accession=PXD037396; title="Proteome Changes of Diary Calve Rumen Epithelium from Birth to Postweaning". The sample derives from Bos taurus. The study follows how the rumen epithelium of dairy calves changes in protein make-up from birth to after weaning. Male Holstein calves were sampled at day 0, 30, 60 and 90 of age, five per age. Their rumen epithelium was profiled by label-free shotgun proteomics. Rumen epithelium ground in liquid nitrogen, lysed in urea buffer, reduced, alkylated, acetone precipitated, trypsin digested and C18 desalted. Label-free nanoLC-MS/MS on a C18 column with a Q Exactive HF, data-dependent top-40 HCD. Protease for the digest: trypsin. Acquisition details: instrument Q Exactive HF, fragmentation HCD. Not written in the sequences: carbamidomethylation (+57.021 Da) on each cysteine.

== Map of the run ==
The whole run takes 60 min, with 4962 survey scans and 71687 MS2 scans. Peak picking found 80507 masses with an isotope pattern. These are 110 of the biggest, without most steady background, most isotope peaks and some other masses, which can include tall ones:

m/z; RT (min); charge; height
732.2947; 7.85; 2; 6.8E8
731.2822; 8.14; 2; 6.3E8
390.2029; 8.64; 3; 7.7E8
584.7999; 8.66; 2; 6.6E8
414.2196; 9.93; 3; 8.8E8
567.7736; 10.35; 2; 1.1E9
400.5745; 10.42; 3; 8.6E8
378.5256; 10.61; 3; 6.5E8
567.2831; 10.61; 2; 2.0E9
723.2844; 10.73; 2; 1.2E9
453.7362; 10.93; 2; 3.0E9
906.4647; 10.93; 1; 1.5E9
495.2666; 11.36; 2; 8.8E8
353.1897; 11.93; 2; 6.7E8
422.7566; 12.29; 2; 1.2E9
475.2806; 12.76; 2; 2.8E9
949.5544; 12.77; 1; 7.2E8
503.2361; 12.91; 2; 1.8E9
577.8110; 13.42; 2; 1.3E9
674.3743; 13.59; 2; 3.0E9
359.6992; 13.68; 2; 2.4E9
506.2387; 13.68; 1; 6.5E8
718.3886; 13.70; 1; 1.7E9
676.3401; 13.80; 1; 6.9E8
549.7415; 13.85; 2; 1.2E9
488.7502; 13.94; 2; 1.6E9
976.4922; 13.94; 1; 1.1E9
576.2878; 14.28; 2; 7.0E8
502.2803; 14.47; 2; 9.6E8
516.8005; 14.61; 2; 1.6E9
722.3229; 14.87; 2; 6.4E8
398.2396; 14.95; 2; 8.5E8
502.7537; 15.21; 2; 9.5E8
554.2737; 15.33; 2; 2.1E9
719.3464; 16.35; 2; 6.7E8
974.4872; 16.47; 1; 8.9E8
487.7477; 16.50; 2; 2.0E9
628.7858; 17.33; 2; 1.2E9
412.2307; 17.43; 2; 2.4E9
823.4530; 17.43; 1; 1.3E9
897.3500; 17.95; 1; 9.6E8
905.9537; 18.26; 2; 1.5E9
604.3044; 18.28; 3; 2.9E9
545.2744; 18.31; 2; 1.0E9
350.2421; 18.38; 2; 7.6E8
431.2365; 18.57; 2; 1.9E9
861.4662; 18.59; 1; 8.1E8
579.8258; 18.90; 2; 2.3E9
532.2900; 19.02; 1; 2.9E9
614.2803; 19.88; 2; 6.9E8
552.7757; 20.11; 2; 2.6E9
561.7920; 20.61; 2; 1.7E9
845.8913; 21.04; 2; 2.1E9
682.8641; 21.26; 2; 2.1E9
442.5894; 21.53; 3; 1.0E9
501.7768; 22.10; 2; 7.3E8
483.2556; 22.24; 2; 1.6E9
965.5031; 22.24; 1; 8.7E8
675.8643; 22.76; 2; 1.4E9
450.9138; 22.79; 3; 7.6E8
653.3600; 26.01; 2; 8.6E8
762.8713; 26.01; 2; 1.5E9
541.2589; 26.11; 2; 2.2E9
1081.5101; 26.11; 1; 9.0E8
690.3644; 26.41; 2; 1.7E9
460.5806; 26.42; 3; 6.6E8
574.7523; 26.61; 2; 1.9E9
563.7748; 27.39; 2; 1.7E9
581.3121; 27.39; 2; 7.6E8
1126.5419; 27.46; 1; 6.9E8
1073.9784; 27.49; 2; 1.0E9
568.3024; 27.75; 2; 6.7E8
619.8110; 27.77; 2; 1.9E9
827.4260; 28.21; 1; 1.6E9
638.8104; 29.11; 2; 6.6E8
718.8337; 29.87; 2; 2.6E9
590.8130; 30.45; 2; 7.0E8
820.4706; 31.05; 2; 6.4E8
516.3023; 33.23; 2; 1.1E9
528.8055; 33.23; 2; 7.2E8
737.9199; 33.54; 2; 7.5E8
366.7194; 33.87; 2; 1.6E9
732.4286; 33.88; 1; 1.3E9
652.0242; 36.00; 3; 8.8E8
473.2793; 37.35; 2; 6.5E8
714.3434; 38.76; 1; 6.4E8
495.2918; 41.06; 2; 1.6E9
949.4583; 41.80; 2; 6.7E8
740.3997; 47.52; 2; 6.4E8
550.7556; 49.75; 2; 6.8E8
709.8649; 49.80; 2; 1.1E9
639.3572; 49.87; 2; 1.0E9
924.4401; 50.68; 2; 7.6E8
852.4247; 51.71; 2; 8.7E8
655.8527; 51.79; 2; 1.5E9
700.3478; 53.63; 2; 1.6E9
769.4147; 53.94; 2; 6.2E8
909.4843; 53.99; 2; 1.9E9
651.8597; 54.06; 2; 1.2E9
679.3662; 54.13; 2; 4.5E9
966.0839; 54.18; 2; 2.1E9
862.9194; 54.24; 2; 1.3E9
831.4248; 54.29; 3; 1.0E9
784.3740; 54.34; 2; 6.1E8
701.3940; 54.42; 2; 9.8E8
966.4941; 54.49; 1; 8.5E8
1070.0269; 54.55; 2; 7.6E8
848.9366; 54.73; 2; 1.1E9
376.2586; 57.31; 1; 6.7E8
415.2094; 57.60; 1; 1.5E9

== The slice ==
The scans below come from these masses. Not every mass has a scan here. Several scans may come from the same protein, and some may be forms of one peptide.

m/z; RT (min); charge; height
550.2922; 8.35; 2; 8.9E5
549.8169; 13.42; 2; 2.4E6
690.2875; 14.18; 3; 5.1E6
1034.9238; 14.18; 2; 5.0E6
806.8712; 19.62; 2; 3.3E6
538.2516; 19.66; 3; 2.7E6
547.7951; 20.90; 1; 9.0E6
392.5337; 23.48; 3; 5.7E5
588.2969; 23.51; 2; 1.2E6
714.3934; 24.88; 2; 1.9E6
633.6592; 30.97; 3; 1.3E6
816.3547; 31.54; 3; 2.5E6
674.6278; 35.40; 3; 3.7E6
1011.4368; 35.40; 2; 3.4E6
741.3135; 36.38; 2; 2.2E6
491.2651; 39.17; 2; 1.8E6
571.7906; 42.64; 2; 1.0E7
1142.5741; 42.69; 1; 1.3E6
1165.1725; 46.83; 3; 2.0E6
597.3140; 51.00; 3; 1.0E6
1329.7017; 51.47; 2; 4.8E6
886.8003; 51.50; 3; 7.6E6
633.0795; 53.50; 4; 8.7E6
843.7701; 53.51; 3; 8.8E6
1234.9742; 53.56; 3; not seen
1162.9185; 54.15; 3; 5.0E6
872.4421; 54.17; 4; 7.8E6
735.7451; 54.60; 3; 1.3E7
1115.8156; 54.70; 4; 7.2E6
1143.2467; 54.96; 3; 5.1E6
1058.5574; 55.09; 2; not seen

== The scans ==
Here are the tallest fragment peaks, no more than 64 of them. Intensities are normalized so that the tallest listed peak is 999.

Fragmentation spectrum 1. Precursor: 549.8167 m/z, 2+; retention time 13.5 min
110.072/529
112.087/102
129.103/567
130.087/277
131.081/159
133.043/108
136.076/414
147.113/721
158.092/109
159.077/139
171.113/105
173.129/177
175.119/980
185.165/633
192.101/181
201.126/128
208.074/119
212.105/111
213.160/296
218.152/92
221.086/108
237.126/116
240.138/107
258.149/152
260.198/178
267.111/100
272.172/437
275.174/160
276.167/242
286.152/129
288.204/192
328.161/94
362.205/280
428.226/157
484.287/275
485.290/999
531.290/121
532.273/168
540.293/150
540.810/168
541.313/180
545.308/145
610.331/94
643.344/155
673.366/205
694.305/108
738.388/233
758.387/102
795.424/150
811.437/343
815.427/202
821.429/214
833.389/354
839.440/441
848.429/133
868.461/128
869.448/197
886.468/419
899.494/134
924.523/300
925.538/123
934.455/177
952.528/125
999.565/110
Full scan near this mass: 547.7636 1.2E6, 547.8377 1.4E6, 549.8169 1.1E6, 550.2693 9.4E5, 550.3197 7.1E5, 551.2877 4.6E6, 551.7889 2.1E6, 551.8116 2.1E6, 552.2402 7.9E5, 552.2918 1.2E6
Assignment: VLATETLSHK
Assignment confidence: 75%
Other contenders: none
Matched peaks: {"147.113": "y1", "484.287": "y4", "815.427": "y7", "886.468": "y8", "999.565": "y9", "213.160": "b2", "952.528": "b9", "129.103": "y1-H2O", "130.087": "y1-NH3", "868.461": "y8-H2O", "869.448": "y8-NH3", "185.165": "a2", "924.523": "a9", "540.810": "precursor-H2O²⁺", "110.072": "H immonium", "541.313": "precursor-H2O²⁺ iso1"}

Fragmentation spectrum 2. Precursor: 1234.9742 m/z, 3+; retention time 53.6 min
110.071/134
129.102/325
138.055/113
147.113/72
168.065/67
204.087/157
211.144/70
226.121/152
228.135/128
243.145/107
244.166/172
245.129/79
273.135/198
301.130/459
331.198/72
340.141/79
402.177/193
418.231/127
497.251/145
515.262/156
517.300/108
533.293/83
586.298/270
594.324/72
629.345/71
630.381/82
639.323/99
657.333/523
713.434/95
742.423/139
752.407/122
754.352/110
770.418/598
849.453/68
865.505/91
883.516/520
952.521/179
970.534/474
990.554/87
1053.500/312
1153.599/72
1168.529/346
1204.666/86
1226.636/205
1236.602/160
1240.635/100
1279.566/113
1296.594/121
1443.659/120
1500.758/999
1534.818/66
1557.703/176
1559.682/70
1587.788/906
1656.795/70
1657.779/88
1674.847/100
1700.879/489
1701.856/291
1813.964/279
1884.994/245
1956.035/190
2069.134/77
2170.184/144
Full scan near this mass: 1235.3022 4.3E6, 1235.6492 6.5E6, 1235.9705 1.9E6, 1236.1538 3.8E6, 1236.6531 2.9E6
Assignment: LNKPFIFDTKPLIVQYEVNFQN[+0.9840]GIECGGAYVK
Assignment confidence: 90%
Other contenders: none
Matched peaks: {"147.113": "y1", "594.324": "y6", "754.352": "y7", "1053.500": "y10", "1168.529": "y11", "1296.594": "y12", "1443.659": "y13", "1557.703": "y14", "228.135": "b2", "713.434": "b6", "1204.666": "b10", "129.102": "y1-H2O", "1279.566": "y12-NH3"}

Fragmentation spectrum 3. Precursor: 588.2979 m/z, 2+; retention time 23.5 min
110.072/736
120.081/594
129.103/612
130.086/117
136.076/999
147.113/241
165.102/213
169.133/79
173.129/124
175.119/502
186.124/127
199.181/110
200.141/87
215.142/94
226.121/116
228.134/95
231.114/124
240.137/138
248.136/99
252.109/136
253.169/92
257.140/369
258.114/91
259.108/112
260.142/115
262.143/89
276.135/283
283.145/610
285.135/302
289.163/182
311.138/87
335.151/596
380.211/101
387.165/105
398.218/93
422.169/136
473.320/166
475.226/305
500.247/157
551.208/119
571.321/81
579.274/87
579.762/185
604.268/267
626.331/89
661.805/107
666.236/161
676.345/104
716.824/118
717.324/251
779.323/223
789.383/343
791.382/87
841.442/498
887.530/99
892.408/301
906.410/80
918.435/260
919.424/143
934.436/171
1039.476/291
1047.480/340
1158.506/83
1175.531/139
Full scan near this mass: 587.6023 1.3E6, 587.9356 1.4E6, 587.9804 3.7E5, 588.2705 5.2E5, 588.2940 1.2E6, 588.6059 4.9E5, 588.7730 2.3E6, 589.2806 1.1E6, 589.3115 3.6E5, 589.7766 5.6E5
Assignment: LRDDLLDCR
Assignment confidence: 99%
Other contenders: none
Matched peaks: {"175.119": "y1", "335.151": "y2", "676.345": "y5", "500.247": "b4", "841.442": "b7", "253.169": "b2-NH3"}
Another precursor seems to contribute: HFILDECDK, charge 2, m/z 588.77; its peaks: y1 147.113, b2 285.135, b3 398.218, y3 422.169, b5 626.331, y6 779.323, y7 892.408, y8 1039.476

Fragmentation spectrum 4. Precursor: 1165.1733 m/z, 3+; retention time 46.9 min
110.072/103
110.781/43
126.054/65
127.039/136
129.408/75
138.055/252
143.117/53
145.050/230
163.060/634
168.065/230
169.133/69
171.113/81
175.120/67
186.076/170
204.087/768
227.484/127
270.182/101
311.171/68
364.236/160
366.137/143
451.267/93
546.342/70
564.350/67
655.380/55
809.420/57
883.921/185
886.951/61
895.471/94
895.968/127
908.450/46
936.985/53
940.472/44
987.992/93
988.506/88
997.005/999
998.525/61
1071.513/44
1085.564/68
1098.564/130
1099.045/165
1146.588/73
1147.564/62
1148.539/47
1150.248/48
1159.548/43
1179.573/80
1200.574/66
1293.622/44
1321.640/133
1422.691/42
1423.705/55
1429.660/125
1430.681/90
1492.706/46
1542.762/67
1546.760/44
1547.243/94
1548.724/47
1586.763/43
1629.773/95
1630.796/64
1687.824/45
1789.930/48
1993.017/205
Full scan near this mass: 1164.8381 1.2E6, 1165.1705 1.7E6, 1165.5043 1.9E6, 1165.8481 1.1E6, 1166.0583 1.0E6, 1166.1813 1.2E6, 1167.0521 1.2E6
Assignment: LLHSLGGDDYLGLFN[+1702.5813]R as its M+1 isotope
Assignment confidence: 90%
Other contenders: none
Matched peaks: {"175.120": "y1", "364.236": "b3", "451.267": "b4", "564.350": "b5", "908.450": "b9", "1071.513": "b10", "546.342": "b5-H2O", "138.055": "ox HexNAc fragment", "168.065": "ox HexNAc-2H2O", "186.076": "ox HexNAc-H2O", "204.087": "ox HexNAc", "366.137": "ox HexHexNAc", "895.471": "Y0²⁺", "997.005": "Y1²⁺", "1179.573": "Y3²⁺", "1789.930": "Y0", "1993.017": "Y1", "143.117": "internal LG-CO", "171.113": "internal LG", "110.072": "H immonium", "895.968": "Y0²⁺ iso1"}

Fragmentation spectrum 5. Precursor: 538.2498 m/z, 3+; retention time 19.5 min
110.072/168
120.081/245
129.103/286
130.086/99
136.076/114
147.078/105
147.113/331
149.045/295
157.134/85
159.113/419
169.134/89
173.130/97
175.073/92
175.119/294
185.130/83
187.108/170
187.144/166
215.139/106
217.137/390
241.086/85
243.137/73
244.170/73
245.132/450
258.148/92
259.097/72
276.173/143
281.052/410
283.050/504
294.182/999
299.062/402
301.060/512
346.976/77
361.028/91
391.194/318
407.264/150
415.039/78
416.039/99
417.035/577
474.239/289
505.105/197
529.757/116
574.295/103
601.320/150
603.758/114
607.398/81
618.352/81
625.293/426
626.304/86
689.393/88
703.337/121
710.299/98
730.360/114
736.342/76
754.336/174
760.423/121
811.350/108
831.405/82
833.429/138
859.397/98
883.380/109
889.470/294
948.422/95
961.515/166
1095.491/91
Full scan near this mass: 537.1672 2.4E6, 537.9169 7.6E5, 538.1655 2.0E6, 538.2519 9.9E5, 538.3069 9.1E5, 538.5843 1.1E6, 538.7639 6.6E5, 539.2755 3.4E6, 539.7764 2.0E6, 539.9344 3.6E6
Assignment: KTEELEEESFSER
Assignment confidence: 99%
Other contenders: none
Matched peaks: {"175.119": "y1", "391.194": "y3", "625.293": "y5", "754.336": "y6", "883.380": "y7", "601.320": "b5", "730.360": "b6", "859.397": "b7", "831.405": "a7", "120.081": "F immonium"}

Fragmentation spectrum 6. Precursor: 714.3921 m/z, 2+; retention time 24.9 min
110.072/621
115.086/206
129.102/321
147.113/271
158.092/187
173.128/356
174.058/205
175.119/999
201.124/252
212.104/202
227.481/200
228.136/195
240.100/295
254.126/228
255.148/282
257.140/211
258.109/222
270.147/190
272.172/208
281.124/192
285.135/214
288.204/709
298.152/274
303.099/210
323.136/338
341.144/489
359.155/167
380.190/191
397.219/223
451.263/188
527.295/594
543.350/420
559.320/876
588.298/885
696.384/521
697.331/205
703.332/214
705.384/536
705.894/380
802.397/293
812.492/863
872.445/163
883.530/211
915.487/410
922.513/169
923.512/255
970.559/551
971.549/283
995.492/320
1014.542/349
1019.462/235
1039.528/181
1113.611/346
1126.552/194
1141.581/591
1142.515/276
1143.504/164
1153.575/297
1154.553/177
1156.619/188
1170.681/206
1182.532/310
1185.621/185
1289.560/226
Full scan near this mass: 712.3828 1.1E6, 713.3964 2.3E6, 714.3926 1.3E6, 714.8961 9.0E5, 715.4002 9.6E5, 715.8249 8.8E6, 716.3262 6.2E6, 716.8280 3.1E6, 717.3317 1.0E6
Assignment: EQTVSAPATPLVSK
Assignment confidence: 99%
Other contenders: none
Matched peaks: {"147.113": "y1", "543.350": "y5", "812.492": "y8", "883.530": "y9", "970.559": "y10", "1170.681": "y12", "258.109": "b2", "359.155": "b3", "129.102": "y1-H2O", "240.100": "b2-H2O", "341.144": "b3-H2O", "705.384": "precursor-H2O²⁺", "270.147": "internal PAT"}

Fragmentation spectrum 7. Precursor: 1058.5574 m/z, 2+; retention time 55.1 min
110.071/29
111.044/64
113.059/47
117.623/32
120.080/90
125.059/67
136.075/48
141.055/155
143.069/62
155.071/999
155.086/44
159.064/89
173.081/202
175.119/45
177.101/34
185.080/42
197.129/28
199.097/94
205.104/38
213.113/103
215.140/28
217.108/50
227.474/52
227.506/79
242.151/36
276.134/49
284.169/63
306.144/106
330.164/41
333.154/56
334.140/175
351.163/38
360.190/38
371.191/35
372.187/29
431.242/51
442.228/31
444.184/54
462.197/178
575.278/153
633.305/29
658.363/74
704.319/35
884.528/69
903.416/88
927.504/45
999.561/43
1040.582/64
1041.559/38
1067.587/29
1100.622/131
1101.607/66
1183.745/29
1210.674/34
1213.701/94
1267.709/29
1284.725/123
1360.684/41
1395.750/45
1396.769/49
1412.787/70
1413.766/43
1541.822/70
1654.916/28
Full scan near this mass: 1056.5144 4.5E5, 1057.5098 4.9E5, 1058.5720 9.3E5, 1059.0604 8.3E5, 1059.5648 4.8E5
Assignment: [+42.0106]-SGFQLEQAITDLINLFHK
Assignment confidence: 99%
Other contenders: none
Matched peaks: {"284.169": "y2", "431.242": "y3", "658.363": "y5", "884.528": "y7", "999.561": "y8", "1100.622": "y9", "1213.701": "y10", "1284.725": "y11", "1412.787": "y12", "1541.822": "y13", "1654.916": "y14", "334.140": "b3", "462.197": "b4", "575.278": "b5", "704.319": "b6", "903.416": "b8", "1267.709": "y11-NH3", "1395.750": "y12-NH3", "444.184": "b4-H2O", "306.144": "a3", "330.164": "internal ITD", "333.154": "internal GFQ", "371.191": "internal QLE", "442.228": "internal LEQA", "110.071": "H immonium", "120.080": "F immonium"}

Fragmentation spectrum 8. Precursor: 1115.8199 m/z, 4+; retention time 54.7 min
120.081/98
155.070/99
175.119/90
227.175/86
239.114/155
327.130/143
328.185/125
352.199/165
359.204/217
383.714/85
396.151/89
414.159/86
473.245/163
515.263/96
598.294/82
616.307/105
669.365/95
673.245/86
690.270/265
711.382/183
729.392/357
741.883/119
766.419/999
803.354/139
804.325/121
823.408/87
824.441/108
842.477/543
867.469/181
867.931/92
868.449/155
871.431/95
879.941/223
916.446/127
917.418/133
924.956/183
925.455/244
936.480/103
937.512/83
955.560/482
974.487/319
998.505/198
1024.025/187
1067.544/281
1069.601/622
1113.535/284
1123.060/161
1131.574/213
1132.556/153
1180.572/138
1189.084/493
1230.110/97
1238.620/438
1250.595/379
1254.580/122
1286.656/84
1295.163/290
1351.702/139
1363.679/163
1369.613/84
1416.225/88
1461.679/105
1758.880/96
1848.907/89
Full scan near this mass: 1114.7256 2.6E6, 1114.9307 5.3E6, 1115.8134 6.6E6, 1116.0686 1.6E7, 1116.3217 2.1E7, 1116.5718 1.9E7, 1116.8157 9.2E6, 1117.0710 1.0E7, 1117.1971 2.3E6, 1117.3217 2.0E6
Assignment: THLYTLILNPDNSFEILVDQSVVNSGNLLHDMTPPVNPSR
Assignment confidence: 99%
Other contenders: none
Matched peaks: {"175.119": "y1", "359.204": "y3", "473.245": "y4", "669.365": "y6", "766.419": "y7", "383.714": "y7²⁺", "867.469": "y8", "998.505": "y9", "1113.535": "y10", "1250.595": "y11", "1363.679": "y12", "867.931": "y16²⁺", "1848.907": "y17", "924.956": "y17²⁺", "974.487": "y18²⁺", "1024.025": "y19²⁺", "1067.544": "y20²⁺", "1131.574": "y21²⁺", "1189.084": "y22²⁺", "1238.620": "y23²⁺", "1295.163": "y24²⁺", "1351.702": "y25²⁺", "1416.225": "y26²⁺", "239.114": "b2", "352.199": "b3", "515.263": "b4", "616.307": "b5", "729.392": "b6", "842.477": "b7", "955.560": "b8", "1069.601": "b9", "741.883": "b13²⁺", "1758.880": "b15", "879.941": "b15²⁺", "936.480": "b16²⁺", "916.446": "y17-NH3²⁺", "1123.060": "y21-NH3²⁺", "1180.572": "y22-NH3²⁺", "1230.110": "y23-NH3²⁺", "1286.656": "y24-NH3²⁺", "598.294": "b5-H2O", "711.382": "b6-H2O", "871.431": "b15-NH3²⁺", "227.175": "internal LI", "327.130": "internal NPD", "328.185": "internal LVD", "690.270": "internal PDNSFE", "120.081": "F immonium", "925.455": "y17²⁺ iso1"}

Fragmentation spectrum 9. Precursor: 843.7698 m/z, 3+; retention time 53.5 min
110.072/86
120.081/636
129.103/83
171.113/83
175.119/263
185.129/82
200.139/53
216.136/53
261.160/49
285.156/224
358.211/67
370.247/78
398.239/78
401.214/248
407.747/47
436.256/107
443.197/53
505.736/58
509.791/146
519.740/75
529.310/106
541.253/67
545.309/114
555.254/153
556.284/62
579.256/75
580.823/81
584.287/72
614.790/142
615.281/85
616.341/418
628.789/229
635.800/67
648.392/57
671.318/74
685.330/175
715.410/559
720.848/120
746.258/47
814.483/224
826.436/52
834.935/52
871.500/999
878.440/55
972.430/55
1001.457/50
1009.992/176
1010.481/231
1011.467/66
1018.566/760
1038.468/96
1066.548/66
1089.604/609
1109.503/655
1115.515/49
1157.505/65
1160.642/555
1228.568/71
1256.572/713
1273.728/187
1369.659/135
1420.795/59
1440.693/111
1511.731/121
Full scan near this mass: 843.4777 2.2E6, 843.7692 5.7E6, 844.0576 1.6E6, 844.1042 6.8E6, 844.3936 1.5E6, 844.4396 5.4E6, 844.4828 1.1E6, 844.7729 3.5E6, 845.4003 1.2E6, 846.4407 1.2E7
Assignment: VANILHDDCAFLAAFGVVSKPER
Assignment confidence: 99%
Other contenders: none
Matched peaks: {"175.119": "y1", "401.214": "y3", "529.310": "y4", "616.341": "y5", "715.410": "y6", "358.211": "y6²⁺", "814.483": "y7", "407.747": "y7²⁺", "871.500": "y8", "436.256": "y8²⁺", "1018.566": "y9", "509.791": "y9²⁺", "1089.604": "y10", "545.309": "y10²⁺", "1160.642": "y11", "580.823": "y11²⁺", "1273.728": "y12", "1420.795": "y13", "826.436": "y15²⁺", "1009.992": "y18²⁺", "171.113": "b2", "285.156": "b3", "398.239": "b4", "878.440": "b8", "1038.468": "b9", "519.740": "b9²⁺", "1109.503": "b10", "555.254": "b10²⁺", "1256.572": "b11", "628.789": "b11²⁺", "1369.659": "b12", "685.330": "b12²⁺", "1440.693": "b13", "720.848": "b13²⁺", "1511.731": "b14", "370.247": "a4", "185.129": "internal LA", "216.136": "internal SK", "261.160": "internal FL", "110.072": "H immonium", "120.081": "F immonium"}

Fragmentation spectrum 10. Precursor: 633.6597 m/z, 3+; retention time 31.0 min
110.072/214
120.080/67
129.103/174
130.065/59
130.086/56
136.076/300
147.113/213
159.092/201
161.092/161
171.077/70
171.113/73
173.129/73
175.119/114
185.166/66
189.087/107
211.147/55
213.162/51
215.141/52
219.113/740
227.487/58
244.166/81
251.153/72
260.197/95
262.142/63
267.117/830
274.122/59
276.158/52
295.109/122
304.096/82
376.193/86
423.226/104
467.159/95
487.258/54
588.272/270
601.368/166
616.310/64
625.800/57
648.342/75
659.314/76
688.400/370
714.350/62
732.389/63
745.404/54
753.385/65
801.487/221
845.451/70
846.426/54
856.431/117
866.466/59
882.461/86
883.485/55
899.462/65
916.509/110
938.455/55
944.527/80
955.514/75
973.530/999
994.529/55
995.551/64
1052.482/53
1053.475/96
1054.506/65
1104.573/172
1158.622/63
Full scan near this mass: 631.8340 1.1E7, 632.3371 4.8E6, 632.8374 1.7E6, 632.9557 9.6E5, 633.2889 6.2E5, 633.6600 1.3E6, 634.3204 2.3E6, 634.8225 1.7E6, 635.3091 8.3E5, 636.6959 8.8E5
Assignment: TSSNTLHYIHIEQLDK
Assignment confidence: 99%
Other contenders: none
Matched peaks: {"147.113": "y1", "262.142": "y2", "745.404": "y6", "882.461": "y7", "995.551": "y8", "1158.622": "y9", "648.342": "y10²⁺", "899.462": "y15²⁺", "189.087": "b2", "129.103": "y1-H2O", "130.086": "y1-NH3", "171.077": "b2-H2O", "625.800": "b11-NH3²⁺", "161.092": "a2", "110.072": "H immonium", "136.076": "Y immonium"}
Another precursor seems to contribute: YMGDLSGGQVLK, charge 2, m/z 634.32; its peaks: y2 260.197, b2 295.109, b4 467.159, y6 601.368, y7 688.400, y8 801.487, y9 916.509, y10 973.530, y11 1104.573

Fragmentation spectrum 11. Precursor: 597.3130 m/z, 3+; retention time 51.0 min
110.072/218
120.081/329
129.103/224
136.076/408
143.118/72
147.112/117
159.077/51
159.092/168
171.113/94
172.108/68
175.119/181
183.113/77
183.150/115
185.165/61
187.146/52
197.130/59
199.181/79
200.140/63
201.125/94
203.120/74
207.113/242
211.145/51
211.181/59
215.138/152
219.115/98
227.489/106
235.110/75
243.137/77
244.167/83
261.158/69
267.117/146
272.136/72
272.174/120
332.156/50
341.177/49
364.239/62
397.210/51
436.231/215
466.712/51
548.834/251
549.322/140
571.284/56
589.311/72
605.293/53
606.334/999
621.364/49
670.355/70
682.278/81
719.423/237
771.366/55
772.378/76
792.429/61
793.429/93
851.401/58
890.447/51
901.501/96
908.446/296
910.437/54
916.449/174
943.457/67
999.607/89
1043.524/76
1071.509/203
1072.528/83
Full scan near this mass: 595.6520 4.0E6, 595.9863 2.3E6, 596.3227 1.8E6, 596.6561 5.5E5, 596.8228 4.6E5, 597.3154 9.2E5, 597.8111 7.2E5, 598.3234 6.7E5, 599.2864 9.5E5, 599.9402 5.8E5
Assignment: LLHSLGGDDYLGLFNR
Assignment confidence: 99%
Other contenders: none
Matched peaks: {"175.119": "y1", "436.231": "y3", "549.322": "y4", "606.334": "y5", "719.423": "y6", "364.239": "b3", "621.364": "b6", "793.429": "b8", "397.210": "b8²⁺", "908.446": "b9", "1071.509": "b10", "272.136": "y2-NH3", "589.311": "y5-NH3", "890.447": "b9-H2O", "199.181": "a2", "1043.524": "a10", "143.118": "internal LG-CO", "171.113": "internal LG", "183.113": "internal SL-H2O", "201.125": "internal SL", "261.158": "internal LF", "110.072": "H immonium", "120.081": "F immonium", "136.076": "Y immonium"}

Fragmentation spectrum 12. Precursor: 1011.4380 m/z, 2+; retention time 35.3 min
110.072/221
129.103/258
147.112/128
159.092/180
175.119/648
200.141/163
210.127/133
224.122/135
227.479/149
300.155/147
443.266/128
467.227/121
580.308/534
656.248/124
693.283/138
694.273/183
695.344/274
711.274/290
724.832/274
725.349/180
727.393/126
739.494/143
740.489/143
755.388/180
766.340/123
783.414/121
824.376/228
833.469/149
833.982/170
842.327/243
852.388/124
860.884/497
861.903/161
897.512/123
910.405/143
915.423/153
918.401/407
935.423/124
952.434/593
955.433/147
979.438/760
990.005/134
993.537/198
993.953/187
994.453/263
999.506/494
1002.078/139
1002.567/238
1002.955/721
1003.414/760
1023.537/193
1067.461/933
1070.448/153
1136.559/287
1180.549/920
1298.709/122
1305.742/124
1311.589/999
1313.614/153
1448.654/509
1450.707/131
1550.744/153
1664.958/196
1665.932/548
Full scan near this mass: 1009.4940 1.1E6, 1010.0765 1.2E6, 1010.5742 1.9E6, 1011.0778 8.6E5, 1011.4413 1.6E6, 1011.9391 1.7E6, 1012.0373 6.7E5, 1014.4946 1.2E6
Assignment: WN[+0.9840]GNTHMIDQEDLYER
Assignment confidence: 99%
Other contenders: none
Matched peaks: {"175.119": "y1", "467.227": "y3", "580.308": "y4", "695.344": "y5", "824.376": "y6", "952.434": "y7", "1067.461": "y8", "1180.549": "y9", "1311.589": "y10", "1448.654": "y11", "724.832": "y11²⁺", "860.884": "y14²⁺", "918.401": "y15²⁺", "711.274": "b6", "842.327": "b7", "1070.448": "b9", "935.423": "y7-NH3", "766.340": "y12-H2O²⁺", "693.283": "b6-H2O", "110.072": "H immonium", "159.092": "W immonium"}

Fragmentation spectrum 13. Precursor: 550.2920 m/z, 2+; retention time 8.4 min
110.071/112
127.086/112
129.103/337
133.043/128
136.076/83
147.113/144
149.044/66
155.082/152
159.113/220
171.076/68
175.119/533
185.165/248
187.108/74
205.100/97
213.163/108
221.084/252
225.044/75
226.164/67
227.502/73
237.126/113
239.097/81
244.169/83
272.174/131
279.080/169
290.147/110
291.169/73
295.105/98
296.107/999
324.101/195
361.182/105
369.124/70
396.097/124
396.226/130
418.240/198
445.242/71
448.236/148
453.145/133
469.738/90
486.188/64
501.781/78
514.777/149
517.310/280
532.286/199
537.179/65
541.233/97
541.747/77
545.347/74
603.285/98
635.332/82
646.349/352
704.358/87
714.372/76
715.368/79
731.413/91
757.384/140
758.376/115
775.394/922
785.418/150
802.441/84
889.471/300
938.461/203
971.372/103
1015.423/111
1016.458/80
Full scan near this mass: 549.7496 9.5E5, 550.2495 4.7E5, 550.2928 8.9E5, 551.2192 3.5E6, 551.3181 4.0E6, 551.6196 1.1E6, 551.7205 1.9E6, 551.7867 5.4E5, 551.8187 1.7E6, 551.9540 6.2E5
Assignment: SVQAASNPTPK
Assignment confidence: 90%
Other contenders: none
Matched peaks: {"147.113": "y1", "244.169": "y2", "714.372": "y7", "785.418": "y8", "187.108": "b2", "129.103": "y1-H2O", "448.236": "y9-H2O²⁺", "159.113": "a2"}

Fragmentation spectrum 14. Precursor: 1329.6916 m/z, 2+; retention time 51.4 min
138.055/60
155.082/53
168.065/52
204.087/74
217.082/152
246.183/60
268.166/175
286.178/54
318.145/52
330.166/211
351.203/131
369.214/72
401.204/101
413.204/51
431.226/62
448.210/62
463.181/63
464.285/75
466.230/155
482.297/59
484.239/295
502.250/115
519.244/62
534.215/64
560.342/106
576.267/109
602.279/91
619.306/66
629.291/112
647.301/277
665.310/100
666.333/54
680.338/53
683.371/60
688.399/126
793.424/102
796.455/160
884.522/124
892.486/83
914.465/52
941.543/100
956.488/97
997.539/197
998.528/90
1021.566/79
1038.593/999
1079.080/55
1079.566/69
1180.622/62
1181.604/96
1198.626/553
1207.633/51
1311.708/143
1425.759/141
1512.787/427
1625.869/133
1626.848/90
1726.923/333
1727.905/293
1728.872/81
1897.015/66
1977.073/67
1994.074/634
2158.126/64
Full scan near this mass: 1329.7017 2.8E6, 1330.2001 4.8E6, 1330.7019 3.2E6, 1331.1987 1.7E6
Assignment: SELATYPGITISNICPGPVQSNIVK
Assignment confidence: 99%
Other contenders: none
Matched peaks: {"246.183": "y2", "560.342": "y5", "688.399": "y6", "884.522": "y8", "941.543": "y9", "1038.593": "y10", "1198.626": "y11", "1311.708": "y12", "1425.759": "y13", "1512.787": "y14", "1625.869": "y15", "1726.923": "y16", "1897.015": "y18", "1994.074": "y19", "997.539": "y19²⁺", "1079.080": "y20²⁺", "217.082": "b2", "330.166": "b3", "401.204": "b4", "502.250": "b5", "665.310": "b6", "1021.566": "y10-NH3", "1180.622": "y11-H2O", "1181.604": "y11-NH3", "1977.073": "y19-NH3", "484.239": "b5-H2O", "647.301": "b6-H2O", "914.465": "b9-H2O", "155.082": "internal PG", "268.166": "internal PGI", "286.178": "internal LAT", "318.145": "internal YPG", "351.203": "internal PGPV", "369.214": "internal PGIT", "431.226": "internal YPGI", "482.297": "internal PGITI"}

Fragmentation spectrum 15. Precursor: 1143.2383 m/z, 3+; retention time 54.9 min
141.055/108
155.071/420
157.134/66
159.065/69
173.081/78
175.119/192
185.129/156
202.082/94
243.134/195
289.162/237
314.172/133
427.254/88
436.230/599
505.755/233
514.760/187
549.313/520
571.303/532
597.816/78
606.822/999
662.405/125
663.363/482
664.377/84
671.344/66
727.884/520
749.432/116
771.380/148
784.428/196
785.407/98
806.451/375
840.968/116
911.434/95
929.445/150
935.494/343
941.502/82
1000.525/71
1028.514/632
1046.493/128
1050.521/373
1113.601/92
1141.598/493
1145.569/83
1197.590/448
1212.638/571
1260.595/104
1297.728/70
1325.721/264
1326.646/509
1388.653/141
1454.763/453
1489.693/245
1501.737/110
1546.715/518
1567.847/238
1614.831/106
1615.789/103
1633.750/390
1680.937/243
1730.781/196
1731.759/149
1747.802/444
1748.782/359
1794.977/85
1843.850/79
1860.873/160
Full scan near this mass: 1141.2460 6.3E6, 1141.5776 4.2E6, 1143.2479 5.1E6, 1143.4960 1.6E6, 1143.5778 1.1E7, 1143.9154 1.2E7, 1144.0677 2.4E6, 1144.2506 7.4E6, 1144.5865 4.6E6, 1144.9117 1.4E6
Assignment: RPPTFGDASVIALELLNSGYEFDEGSIIFNR
Assignment confidence: 99%
Other contenders: none
Matched peaks: {"175.119": "y1", "289.162": "y2", "436.230": "y3", "549.313": "y4", "662.405": "y5", "749.432": "y6", "806.451": "y7", "935.494": "y8", "1050.521": "y9", "1197.590": "y10", "1489.693": "y12", "1546.715": "y13", "1633.750": "y14", "1747.802": "y15", "1860.873": "y16", "771.380": "b7", "929.445": "b9", "1028.514": "b10", "514.760": "b10²⁺", "1141.598": "b11", "571.303": "b11²⁺", "1212.638": "b12", "606.822": "b12²⁺", "1325.721": "b13", "663.363": "b13²⁺", "1454.763": "b14", "727.884": "b14²⁺", "1567.847": "b15", "784.428": "b15²⁺", "1680.937": "b16", "840.968": "b16²⁺", "1794.977": "b17", "941.502": "b18²⁺", "1843.850": "y16-NH3", "911.434": "b9-H2O", "505.755": "b10-H2O²⁺", "597.816": "b12-H2O²⁺", "1000.525": "a10", "1113.601": "a11", "1297.728": "a13", "157.134": "internal IA-CO", "185.129": "internal IA", "202.082": "internal NS", "243.134": "internal LE", "314.172": "internal ALE", "427.254": "internal IALE"}

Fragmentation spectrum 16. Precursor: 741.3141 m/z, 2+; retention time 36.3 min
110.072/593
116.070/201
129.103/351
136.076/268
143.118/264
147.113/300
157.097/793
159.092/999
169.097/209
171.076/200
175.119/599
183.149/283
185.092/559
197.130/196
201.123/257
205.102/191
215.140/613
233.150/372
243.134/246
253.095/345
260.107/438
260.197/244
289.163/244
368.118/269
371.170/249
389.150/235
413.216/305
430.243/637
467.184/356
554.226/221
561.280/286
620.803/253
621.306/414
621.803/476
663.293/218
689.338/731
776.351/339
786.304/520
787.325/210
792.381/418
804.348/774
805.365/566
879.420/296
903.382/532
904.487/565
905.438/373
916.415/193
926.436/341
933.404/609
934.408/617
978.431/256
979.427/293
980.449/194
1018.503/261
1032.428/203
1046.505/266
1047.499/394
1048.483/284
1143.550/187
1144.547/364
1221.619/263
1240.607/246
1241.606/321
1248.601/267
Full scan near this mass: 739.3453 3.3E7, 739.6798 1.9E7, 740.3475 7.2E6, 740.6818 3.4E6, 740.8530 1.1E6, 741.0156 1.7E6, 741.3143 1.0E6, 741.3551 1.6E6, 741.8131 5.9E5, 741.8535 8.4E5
Assignment: DHDVSSYVEGCTL
Assignment confidence: 99%
Other contenders: none
Matched peaks: {"233.150": "y2", "253.095": "b2", "368.118": "b3", "467.184": "b4", "554.226": "b5", "903.382": "b8", "1032.428": "b9", "215.140": "y2-H2O", "786.304": "b7-H2O", "110.072": "H immonium", "136.076": "Y immonium"}

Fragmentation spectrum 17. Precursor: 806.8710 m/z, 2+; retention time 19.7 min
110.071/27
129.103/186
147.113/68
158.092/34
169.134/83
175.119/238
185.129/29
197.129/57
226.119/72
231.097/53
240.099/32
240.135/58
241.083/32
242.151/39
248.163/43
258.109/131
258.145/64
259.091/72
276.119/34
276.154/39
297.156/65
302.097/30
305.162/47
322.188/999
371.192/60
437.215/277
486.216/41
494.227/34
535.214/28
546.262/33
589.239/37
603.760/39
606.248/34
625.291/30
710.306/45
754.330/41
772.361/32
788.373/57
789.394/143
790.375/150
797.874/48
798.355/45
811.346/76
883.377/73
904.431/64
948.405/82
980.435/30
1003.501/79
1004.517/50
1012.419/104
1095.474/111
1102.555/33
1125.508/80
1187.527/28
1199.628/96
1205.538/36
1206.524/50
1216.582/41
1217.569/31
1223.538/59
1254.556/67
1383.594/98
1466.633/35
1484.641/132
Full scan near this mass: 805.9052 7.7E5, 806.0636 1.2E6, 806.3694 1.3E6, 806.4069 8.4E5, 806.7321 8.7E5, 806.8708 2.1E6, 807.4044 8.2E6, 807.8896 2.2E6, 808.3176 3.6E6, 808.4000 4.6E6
The same neutral mass as scan 5, at another charge and at about the same time. The peaks in common include scan 5's y1, y5, y6 and y7.
Assignment: KTEELEEESFSER
Assignment confidence: 99%
Other contenders: none
Matched peaks: {"175.119": "y1", "625.291": "y5", "754.330": "y6", "883.377": "y7", "1012.419": "y8", "1125.508": "y9", "1254.556": "y10", "1383.594": "y11", "1484.641": "y12", "158.092": "y1-NH3", "1466.633": "y12-H2O", "486.216": "b8-NH3²⁺", "1205.538": "b10-NH3", "797.874": "precursor-H2O²⁺", "798.355": "precursor-NH3²⁺"}
Another precursor seems to contribute: SSTIQFHTSESMEK, charge 2, m/z 806.37; its peaks: y1 147.113, b3 276.119, y2 276.154, y4 494.227, y6 710.306, y7 811.346, y8 948.405, y9 1095.474, y10 1223.538

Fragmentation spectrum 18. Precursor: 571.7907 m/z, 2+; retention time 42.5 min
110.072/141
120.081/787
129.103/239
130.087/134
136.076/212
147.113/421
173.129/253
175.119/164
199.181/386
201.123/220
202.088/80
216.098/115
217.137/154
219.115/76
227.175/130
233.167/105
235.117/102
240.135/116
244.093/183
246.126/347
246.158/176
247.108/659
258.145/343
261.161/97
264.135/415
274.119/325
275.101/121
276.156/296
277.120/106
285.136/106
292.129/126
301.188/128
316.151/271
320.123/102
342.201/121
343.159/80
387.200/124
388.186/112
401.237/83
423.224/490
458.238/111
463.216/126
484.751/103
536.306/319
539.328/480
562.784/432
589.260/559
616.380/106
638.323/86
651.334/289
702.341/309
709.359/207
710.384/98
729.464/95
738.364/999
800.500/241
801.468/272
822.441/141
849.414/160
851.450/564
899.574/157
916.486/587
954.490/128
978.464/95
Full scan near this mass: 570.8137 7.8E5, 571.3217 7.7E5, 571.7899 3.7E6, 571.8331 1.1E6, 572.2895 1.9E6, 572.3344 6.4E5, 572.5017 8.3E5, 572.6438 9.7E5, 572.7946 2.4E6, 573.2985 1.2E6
Assignment: QYLSDIFEK
Assignment confidence: 99%
Other contenders: none
Matched peaks: {"147.113": "y1", "276.156": "y2", "423.224": "y3", "536.306": "y4", "651.334": "y5", "738.364": "y6", "851.450": "y7", "292.129": "b2", "129.103": "y1-H2O", "130.087": "y1-NH3", "258.145": "y2-H2O", "274.119": "b2-H2O", "275.101": "b2-NH3", "387.200": "b3-H2O", "388.186": "b3-NH3", "589.260": "b5-H2O", "702.341": "b6-H2O", "849.414": "b7-H2O", "978.464": "b8-H2O", "264.135": "a2", "562.784": "precursor-H2O²⁺", "173.129": "internal LS-CO", "201.123": "internal LS", "233.167": "internal IF-CO", "261.161": "internal IF", "277.120": "internal FE", "316.151": "internal LSD", "463.216": "internal SDIF", "120.081": "F immonium", "136.076": "Y immonium"}

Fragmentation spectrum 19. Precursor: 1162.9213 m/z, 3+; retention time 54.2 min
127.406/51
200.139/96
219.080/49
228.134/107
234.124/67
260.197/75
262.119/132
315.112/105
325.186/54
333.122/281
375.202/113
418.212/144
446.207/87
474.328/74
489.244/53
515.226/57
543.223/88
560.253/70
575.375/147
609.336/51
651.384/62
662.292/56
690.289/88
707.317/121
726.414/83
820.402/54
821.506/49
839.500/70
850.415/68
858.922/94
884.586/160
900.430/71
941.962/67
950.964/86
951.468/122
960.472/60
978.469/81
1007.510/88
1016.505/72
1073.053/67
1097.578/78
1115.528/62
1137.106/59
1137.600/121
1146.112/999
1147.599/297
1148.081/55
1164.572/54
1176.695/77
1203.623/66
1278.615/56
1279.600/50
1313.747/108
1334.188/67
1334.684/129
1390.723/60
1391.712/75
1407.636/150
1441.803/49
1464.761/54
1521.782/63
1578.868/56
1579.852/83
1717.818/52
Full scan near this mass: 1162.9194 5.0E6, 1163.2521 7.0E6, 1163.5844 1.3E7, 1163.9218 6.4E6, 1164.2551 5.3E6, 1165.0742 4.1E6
Assignment: MSNINFLNFDPPIEEFHQHYEPLVTTLIK
Assignment confidence: 99%
Other contenders: none
Matched peaks: {"260.197": "y2", "474.328": "y4", "575.375": "y5", "884.586": "y8", "1176.695": "y10", "1313.747": "y11", "1441.803": "y12", "1578.868": "y13", "1097.578": "y18²⁺", "1146.112": "y19²⁺", "1203.623": "y20²⁺", "1334.188": "y22²⁺", "1390.723": "y23²⁺", "219.080": "b2", "333.122": "b3", "446.207": "b4", "560.253": "b5", "707.317": "b6", "820.402": "b7", "1137.106": "y19-H2O²⁺", "1137.600": "y19-NH3²⁺", "315.112": "b3-H2O", "543.223": "b5-NH3", "690.289": "b6-NH3", "418.212": "a4", "200.139": "internal NI-CO", "228.134": "internal NI", "234.124": "internal NF-CO", "262.119": "internal NF", "375.202": "internal INF", "489.244": "internal NINF", "1334.684": "y22²⁺ iso1"}

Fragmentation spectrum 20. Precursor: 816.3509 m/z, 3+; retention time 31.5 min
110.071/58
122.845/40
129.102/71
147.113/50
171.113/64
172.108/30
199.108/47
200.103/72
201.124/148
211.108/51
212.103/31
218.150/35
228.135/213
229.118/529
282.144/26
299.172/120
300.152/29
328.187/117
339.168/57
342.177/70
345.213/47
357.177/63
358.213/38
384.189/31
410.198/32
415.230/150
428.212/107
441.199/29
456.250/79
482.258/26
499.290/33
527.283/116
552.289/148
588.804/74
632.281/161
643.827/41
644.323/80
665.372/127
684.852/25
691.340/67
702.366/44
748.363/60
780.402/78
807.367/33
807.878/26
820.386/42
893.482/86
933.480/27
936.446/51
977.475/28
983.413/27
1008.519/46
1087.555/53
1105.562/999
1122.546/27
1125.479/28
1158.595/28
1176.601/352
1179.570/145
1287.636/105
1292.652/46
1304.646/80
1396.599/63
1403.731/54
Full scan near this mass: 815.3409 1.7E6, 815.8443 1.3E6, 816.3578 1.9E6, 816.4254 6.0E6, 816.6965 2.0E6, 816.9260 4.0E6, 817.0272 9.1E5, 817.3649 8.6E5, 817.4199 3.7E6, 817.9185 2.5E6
Assignment: TPNAVDGCHVSCSELMENDIAK
Assignment confidence: 90%
Other contenders: none
Matched peaks: {"147.113": "y1", "218.150": "y2", "820.386": "y7", "933.480": "y8", "1396.599": "y12", "199.108": "b2", "384.189": "b4", "129.102": "y1-H2O", "201.124": "y2-NH3", "807.878": "y14-H2O²⁺", "171.113": "a2", "110.071": "H immonium"}

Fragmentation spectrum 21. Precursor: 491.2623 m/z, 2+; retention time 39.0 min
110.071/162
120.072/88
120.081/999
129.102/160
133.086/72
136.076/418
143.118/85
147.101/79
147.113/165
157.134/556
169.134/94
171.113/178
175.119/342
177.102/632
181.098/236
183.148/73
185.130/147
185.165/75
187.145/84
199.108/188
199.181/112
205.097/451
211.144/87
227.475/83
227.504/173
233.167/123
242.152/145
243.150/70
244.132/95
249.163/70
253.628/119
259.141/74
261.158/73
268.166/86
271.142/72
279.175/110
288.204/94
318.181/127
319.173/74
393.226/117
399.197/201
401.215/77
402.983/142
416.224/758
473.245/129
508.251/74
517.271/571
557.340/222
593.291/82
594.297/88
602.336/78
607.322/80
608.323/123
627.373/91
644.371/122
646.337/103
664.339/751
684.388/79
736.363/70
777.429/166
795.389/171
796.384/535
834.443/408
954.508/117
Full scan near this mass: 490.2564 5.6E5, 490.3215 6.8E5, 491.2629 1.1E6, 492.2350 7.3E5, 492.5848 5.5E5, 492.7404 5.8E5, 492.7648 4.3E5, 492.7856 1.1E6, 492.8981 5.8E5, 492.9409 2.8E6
Assignment: FGLFTPGSR
Assignment confidence: 99%
Other contenders: none
Matched peaks: {"175.119": "y1", "319.173": "y3", "416.224": "y4", "517.271": "y5", "259.141": "y5²⁺", "664.339": "y6", "777.429": "y7", "834.443": "y8", "205.097": "b2", "318.181": "b3", "399.197": "y4-NH3", "646.337": "y6-H2O", "177.102": "a2", "143.118": "internal GL-CO", "171.113": "internal GL", "181.098": "internal TP-H2O", "199.108": "internal TP", "233.167": "internal LF-CO", "261.158": "internal LF", "120.081": "F immonium"}
Another precursor seems to contribute: ALGMVDAFR, charge 2, m/z 490.25; its peaks: b2 185.130, b3 242.152, y3 393.226, y4 508.251, y5 607.322

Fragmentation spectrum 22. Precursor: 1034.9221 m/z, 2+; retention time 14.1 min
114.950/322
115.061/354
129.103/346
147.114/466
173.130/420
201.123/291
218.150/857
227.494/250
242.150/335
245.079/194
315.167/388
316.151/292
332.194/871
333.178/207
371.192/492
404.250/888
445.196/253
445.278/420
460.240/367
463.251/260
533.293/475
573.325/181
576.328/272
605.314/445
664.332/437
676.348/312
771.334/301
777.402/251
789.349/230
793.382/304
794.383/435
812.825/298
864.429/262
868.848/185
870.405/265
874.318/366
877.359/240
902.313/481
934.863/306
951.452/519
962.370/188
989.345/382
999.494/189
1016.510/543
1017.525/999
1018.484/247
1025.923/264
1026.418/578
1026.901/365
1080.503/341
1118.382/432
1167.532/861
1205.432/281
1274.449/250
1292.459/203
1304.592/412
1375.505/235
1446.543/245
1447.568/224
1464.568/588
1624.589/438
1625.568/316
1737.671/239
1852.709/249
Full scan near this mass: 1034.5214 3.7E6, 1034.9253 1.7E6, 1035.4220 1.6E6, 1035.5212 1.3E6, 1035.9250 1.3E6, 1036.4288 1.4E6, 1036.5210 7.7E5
Assignment: SLDECCHSESSTACLNAK
Assignment confidence: 99%
Other contenders: none
Matched peaks: {"147.114": "y1", "218.150": "y2", "332.194": "y3", "445.278": "y4", "605.314": "y5", "676.348": "y6", "777.402": "y7", "864.429": "y8", "951.452": "y9", "1080.503": "y10", "1167.532": "y11", "1304.592": "y12", "812.825": "y14²⁺", "877.359": "y15²⁺", "934.863": "y16²⁺", "201.123": "b2", "316.151": "b3", "445.196": "b4", "902.313": "b7", "989.345": "b8", "1118.382": "b9", "1205.432": "b10", "1292.459": "b11", "1624.589": "b14", "1737.671": "b15", "129.103": "y1-H2O", "315.167": "y3-NH3", "868.848": "y15-NH3²⁺", "1274.449": "b11-H2O", "1375.505": "b12-H2O", "1446.543": "b13-H2O", "173.130": "a2", "874.318": "a7", "1025.923": "precursor-H2O²⁺", "1026.418": "precursor-NH3²⁺", "245.079": "internal DE"}

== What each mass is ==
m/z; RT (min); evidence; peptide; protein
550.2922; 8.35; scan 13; SVQAASNPTPK; COBLL1
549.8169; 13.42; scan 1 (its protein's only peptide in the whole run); VLATETLSHK (uncertain); RLIG1, if the peptide is right (rests on one peptide)
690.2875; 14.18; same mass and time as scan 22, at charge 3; SLDECCHSESSTACLNAK; GC
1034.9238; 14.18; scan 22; SLDECCHSESSTACLNAK; GC
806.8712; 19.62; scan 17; KTEELEEESFSER; THRAP3
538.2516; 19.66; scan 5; KTEELEEESFSER; THRAP3
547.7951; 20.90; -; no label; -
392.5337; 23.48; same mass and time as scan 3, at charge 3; LRDDLLDCR; EMILIN3
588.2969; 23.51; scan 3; LRDDLLDCR; EMILIN3
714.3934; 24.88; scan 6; EQTVSAPATPLVSK; COBLL1
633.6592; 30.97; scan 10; TSSNTLHYIHIEQLDK; HUWE1
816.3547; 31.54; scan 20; TPNAVDGCHVSCSELMENDIAK; LYZ2 (or a close relative)
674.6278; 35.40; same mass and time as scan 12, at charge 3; WN[+0.9840]GNTHMIDQEDLYER; PCYOX1
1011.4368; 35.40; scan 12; WN[+0.9840]GNTHMIDQEDLYER; PCYOX1
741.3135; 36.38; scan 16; DHDVSSYVEGCTL; LYZ2 (or a close relative)
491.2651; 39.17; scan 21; FGLFTPGSR; CPOX
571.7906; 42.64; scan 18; QYLSDIFEK; Protein S100 (A0A3Q1LGT8)
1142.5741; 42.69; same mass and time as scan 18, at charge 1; QYLSDIFEK; Protein S100 (A0A3Q1LGT8)
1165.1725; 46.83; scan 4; LLHSLGGDDYLGLFN[+1702.5813]R as its M+1 isotope; PCYOX1
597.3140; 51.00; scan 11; LLHSLGGDDYLGLFNR; PCYOX1
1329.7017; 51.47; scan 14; SELATYPGITISNICPGPVQSNIVK; DHRS7
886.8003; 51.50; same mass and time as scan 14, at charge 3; SELATYPGITISNICPGPVQSNIVK; DHRS7
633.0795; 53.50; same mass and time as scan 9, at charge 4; VANILHDDCAFLAAFGVVSKPER; ERP44
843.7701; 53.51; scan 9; VANILHDDCAFLAAFGVVSKPER; ERP44
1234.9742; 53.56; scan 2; LNKPFIFDTKPLIVQYEVNFQN[+0.9840]GIECGGAYVK; CANX
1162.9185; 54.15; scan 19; MSNINFLNFDPPIEEFHQHYEPLVTTLIK; PCYOX1
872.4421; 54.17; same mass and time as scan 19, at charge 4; MSNINFLNFDPPIEEFHQHYEPLVTTLIK; PCYOX1
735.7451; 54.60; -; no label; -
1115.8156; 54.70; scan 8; THLYTLILNPDNSFEILVDQSVVNSGNLLHDMTPPVNPSR; CANX
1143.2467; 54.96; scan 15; RPPTFGDASVIALELLNSGYEFDEGSIIFNR; ATP5F1C
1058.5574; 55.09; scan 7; [+42.0106]-SGFQLEQAITDLINLFHK; Protein S100 (A0A3Q1LGT8)

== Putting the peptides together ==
- Scans 2 and 8: 2 peptides of Calnexin (CANX, A7Z066). These scans cover residues 136-167 and 236-275 of its 593 residues.
- Scans 4, 11, 12 and 19: 3 peptides of Prenylcysteine oxidase 1 (PCYOX1, F1N2K1). These scans cover residues 185-200, 324-352 and 488-503 of its 508 residues.
- Scans 6 and 13: 2 peptides of Cordon-bleu WH2 repeat protein like 1 (COBLL1, A0A3Q1NNE9). These scans cover residues 293-306 and 965-975 of its 1213 residues.
- Scans 7 and 18: 2 peptides of Protein S100 (LOC786350, A0A3Q1LGT8). These scans cover residues 2-19 and 53-61 of its 101 residues.
- Scans 16 and 20: 2 peptides of Lysozyme C-2 (LYZ2, Q06283). These scans cover residues 88-109 and 135-147 of its 147 residues. Each could also come from a close relative.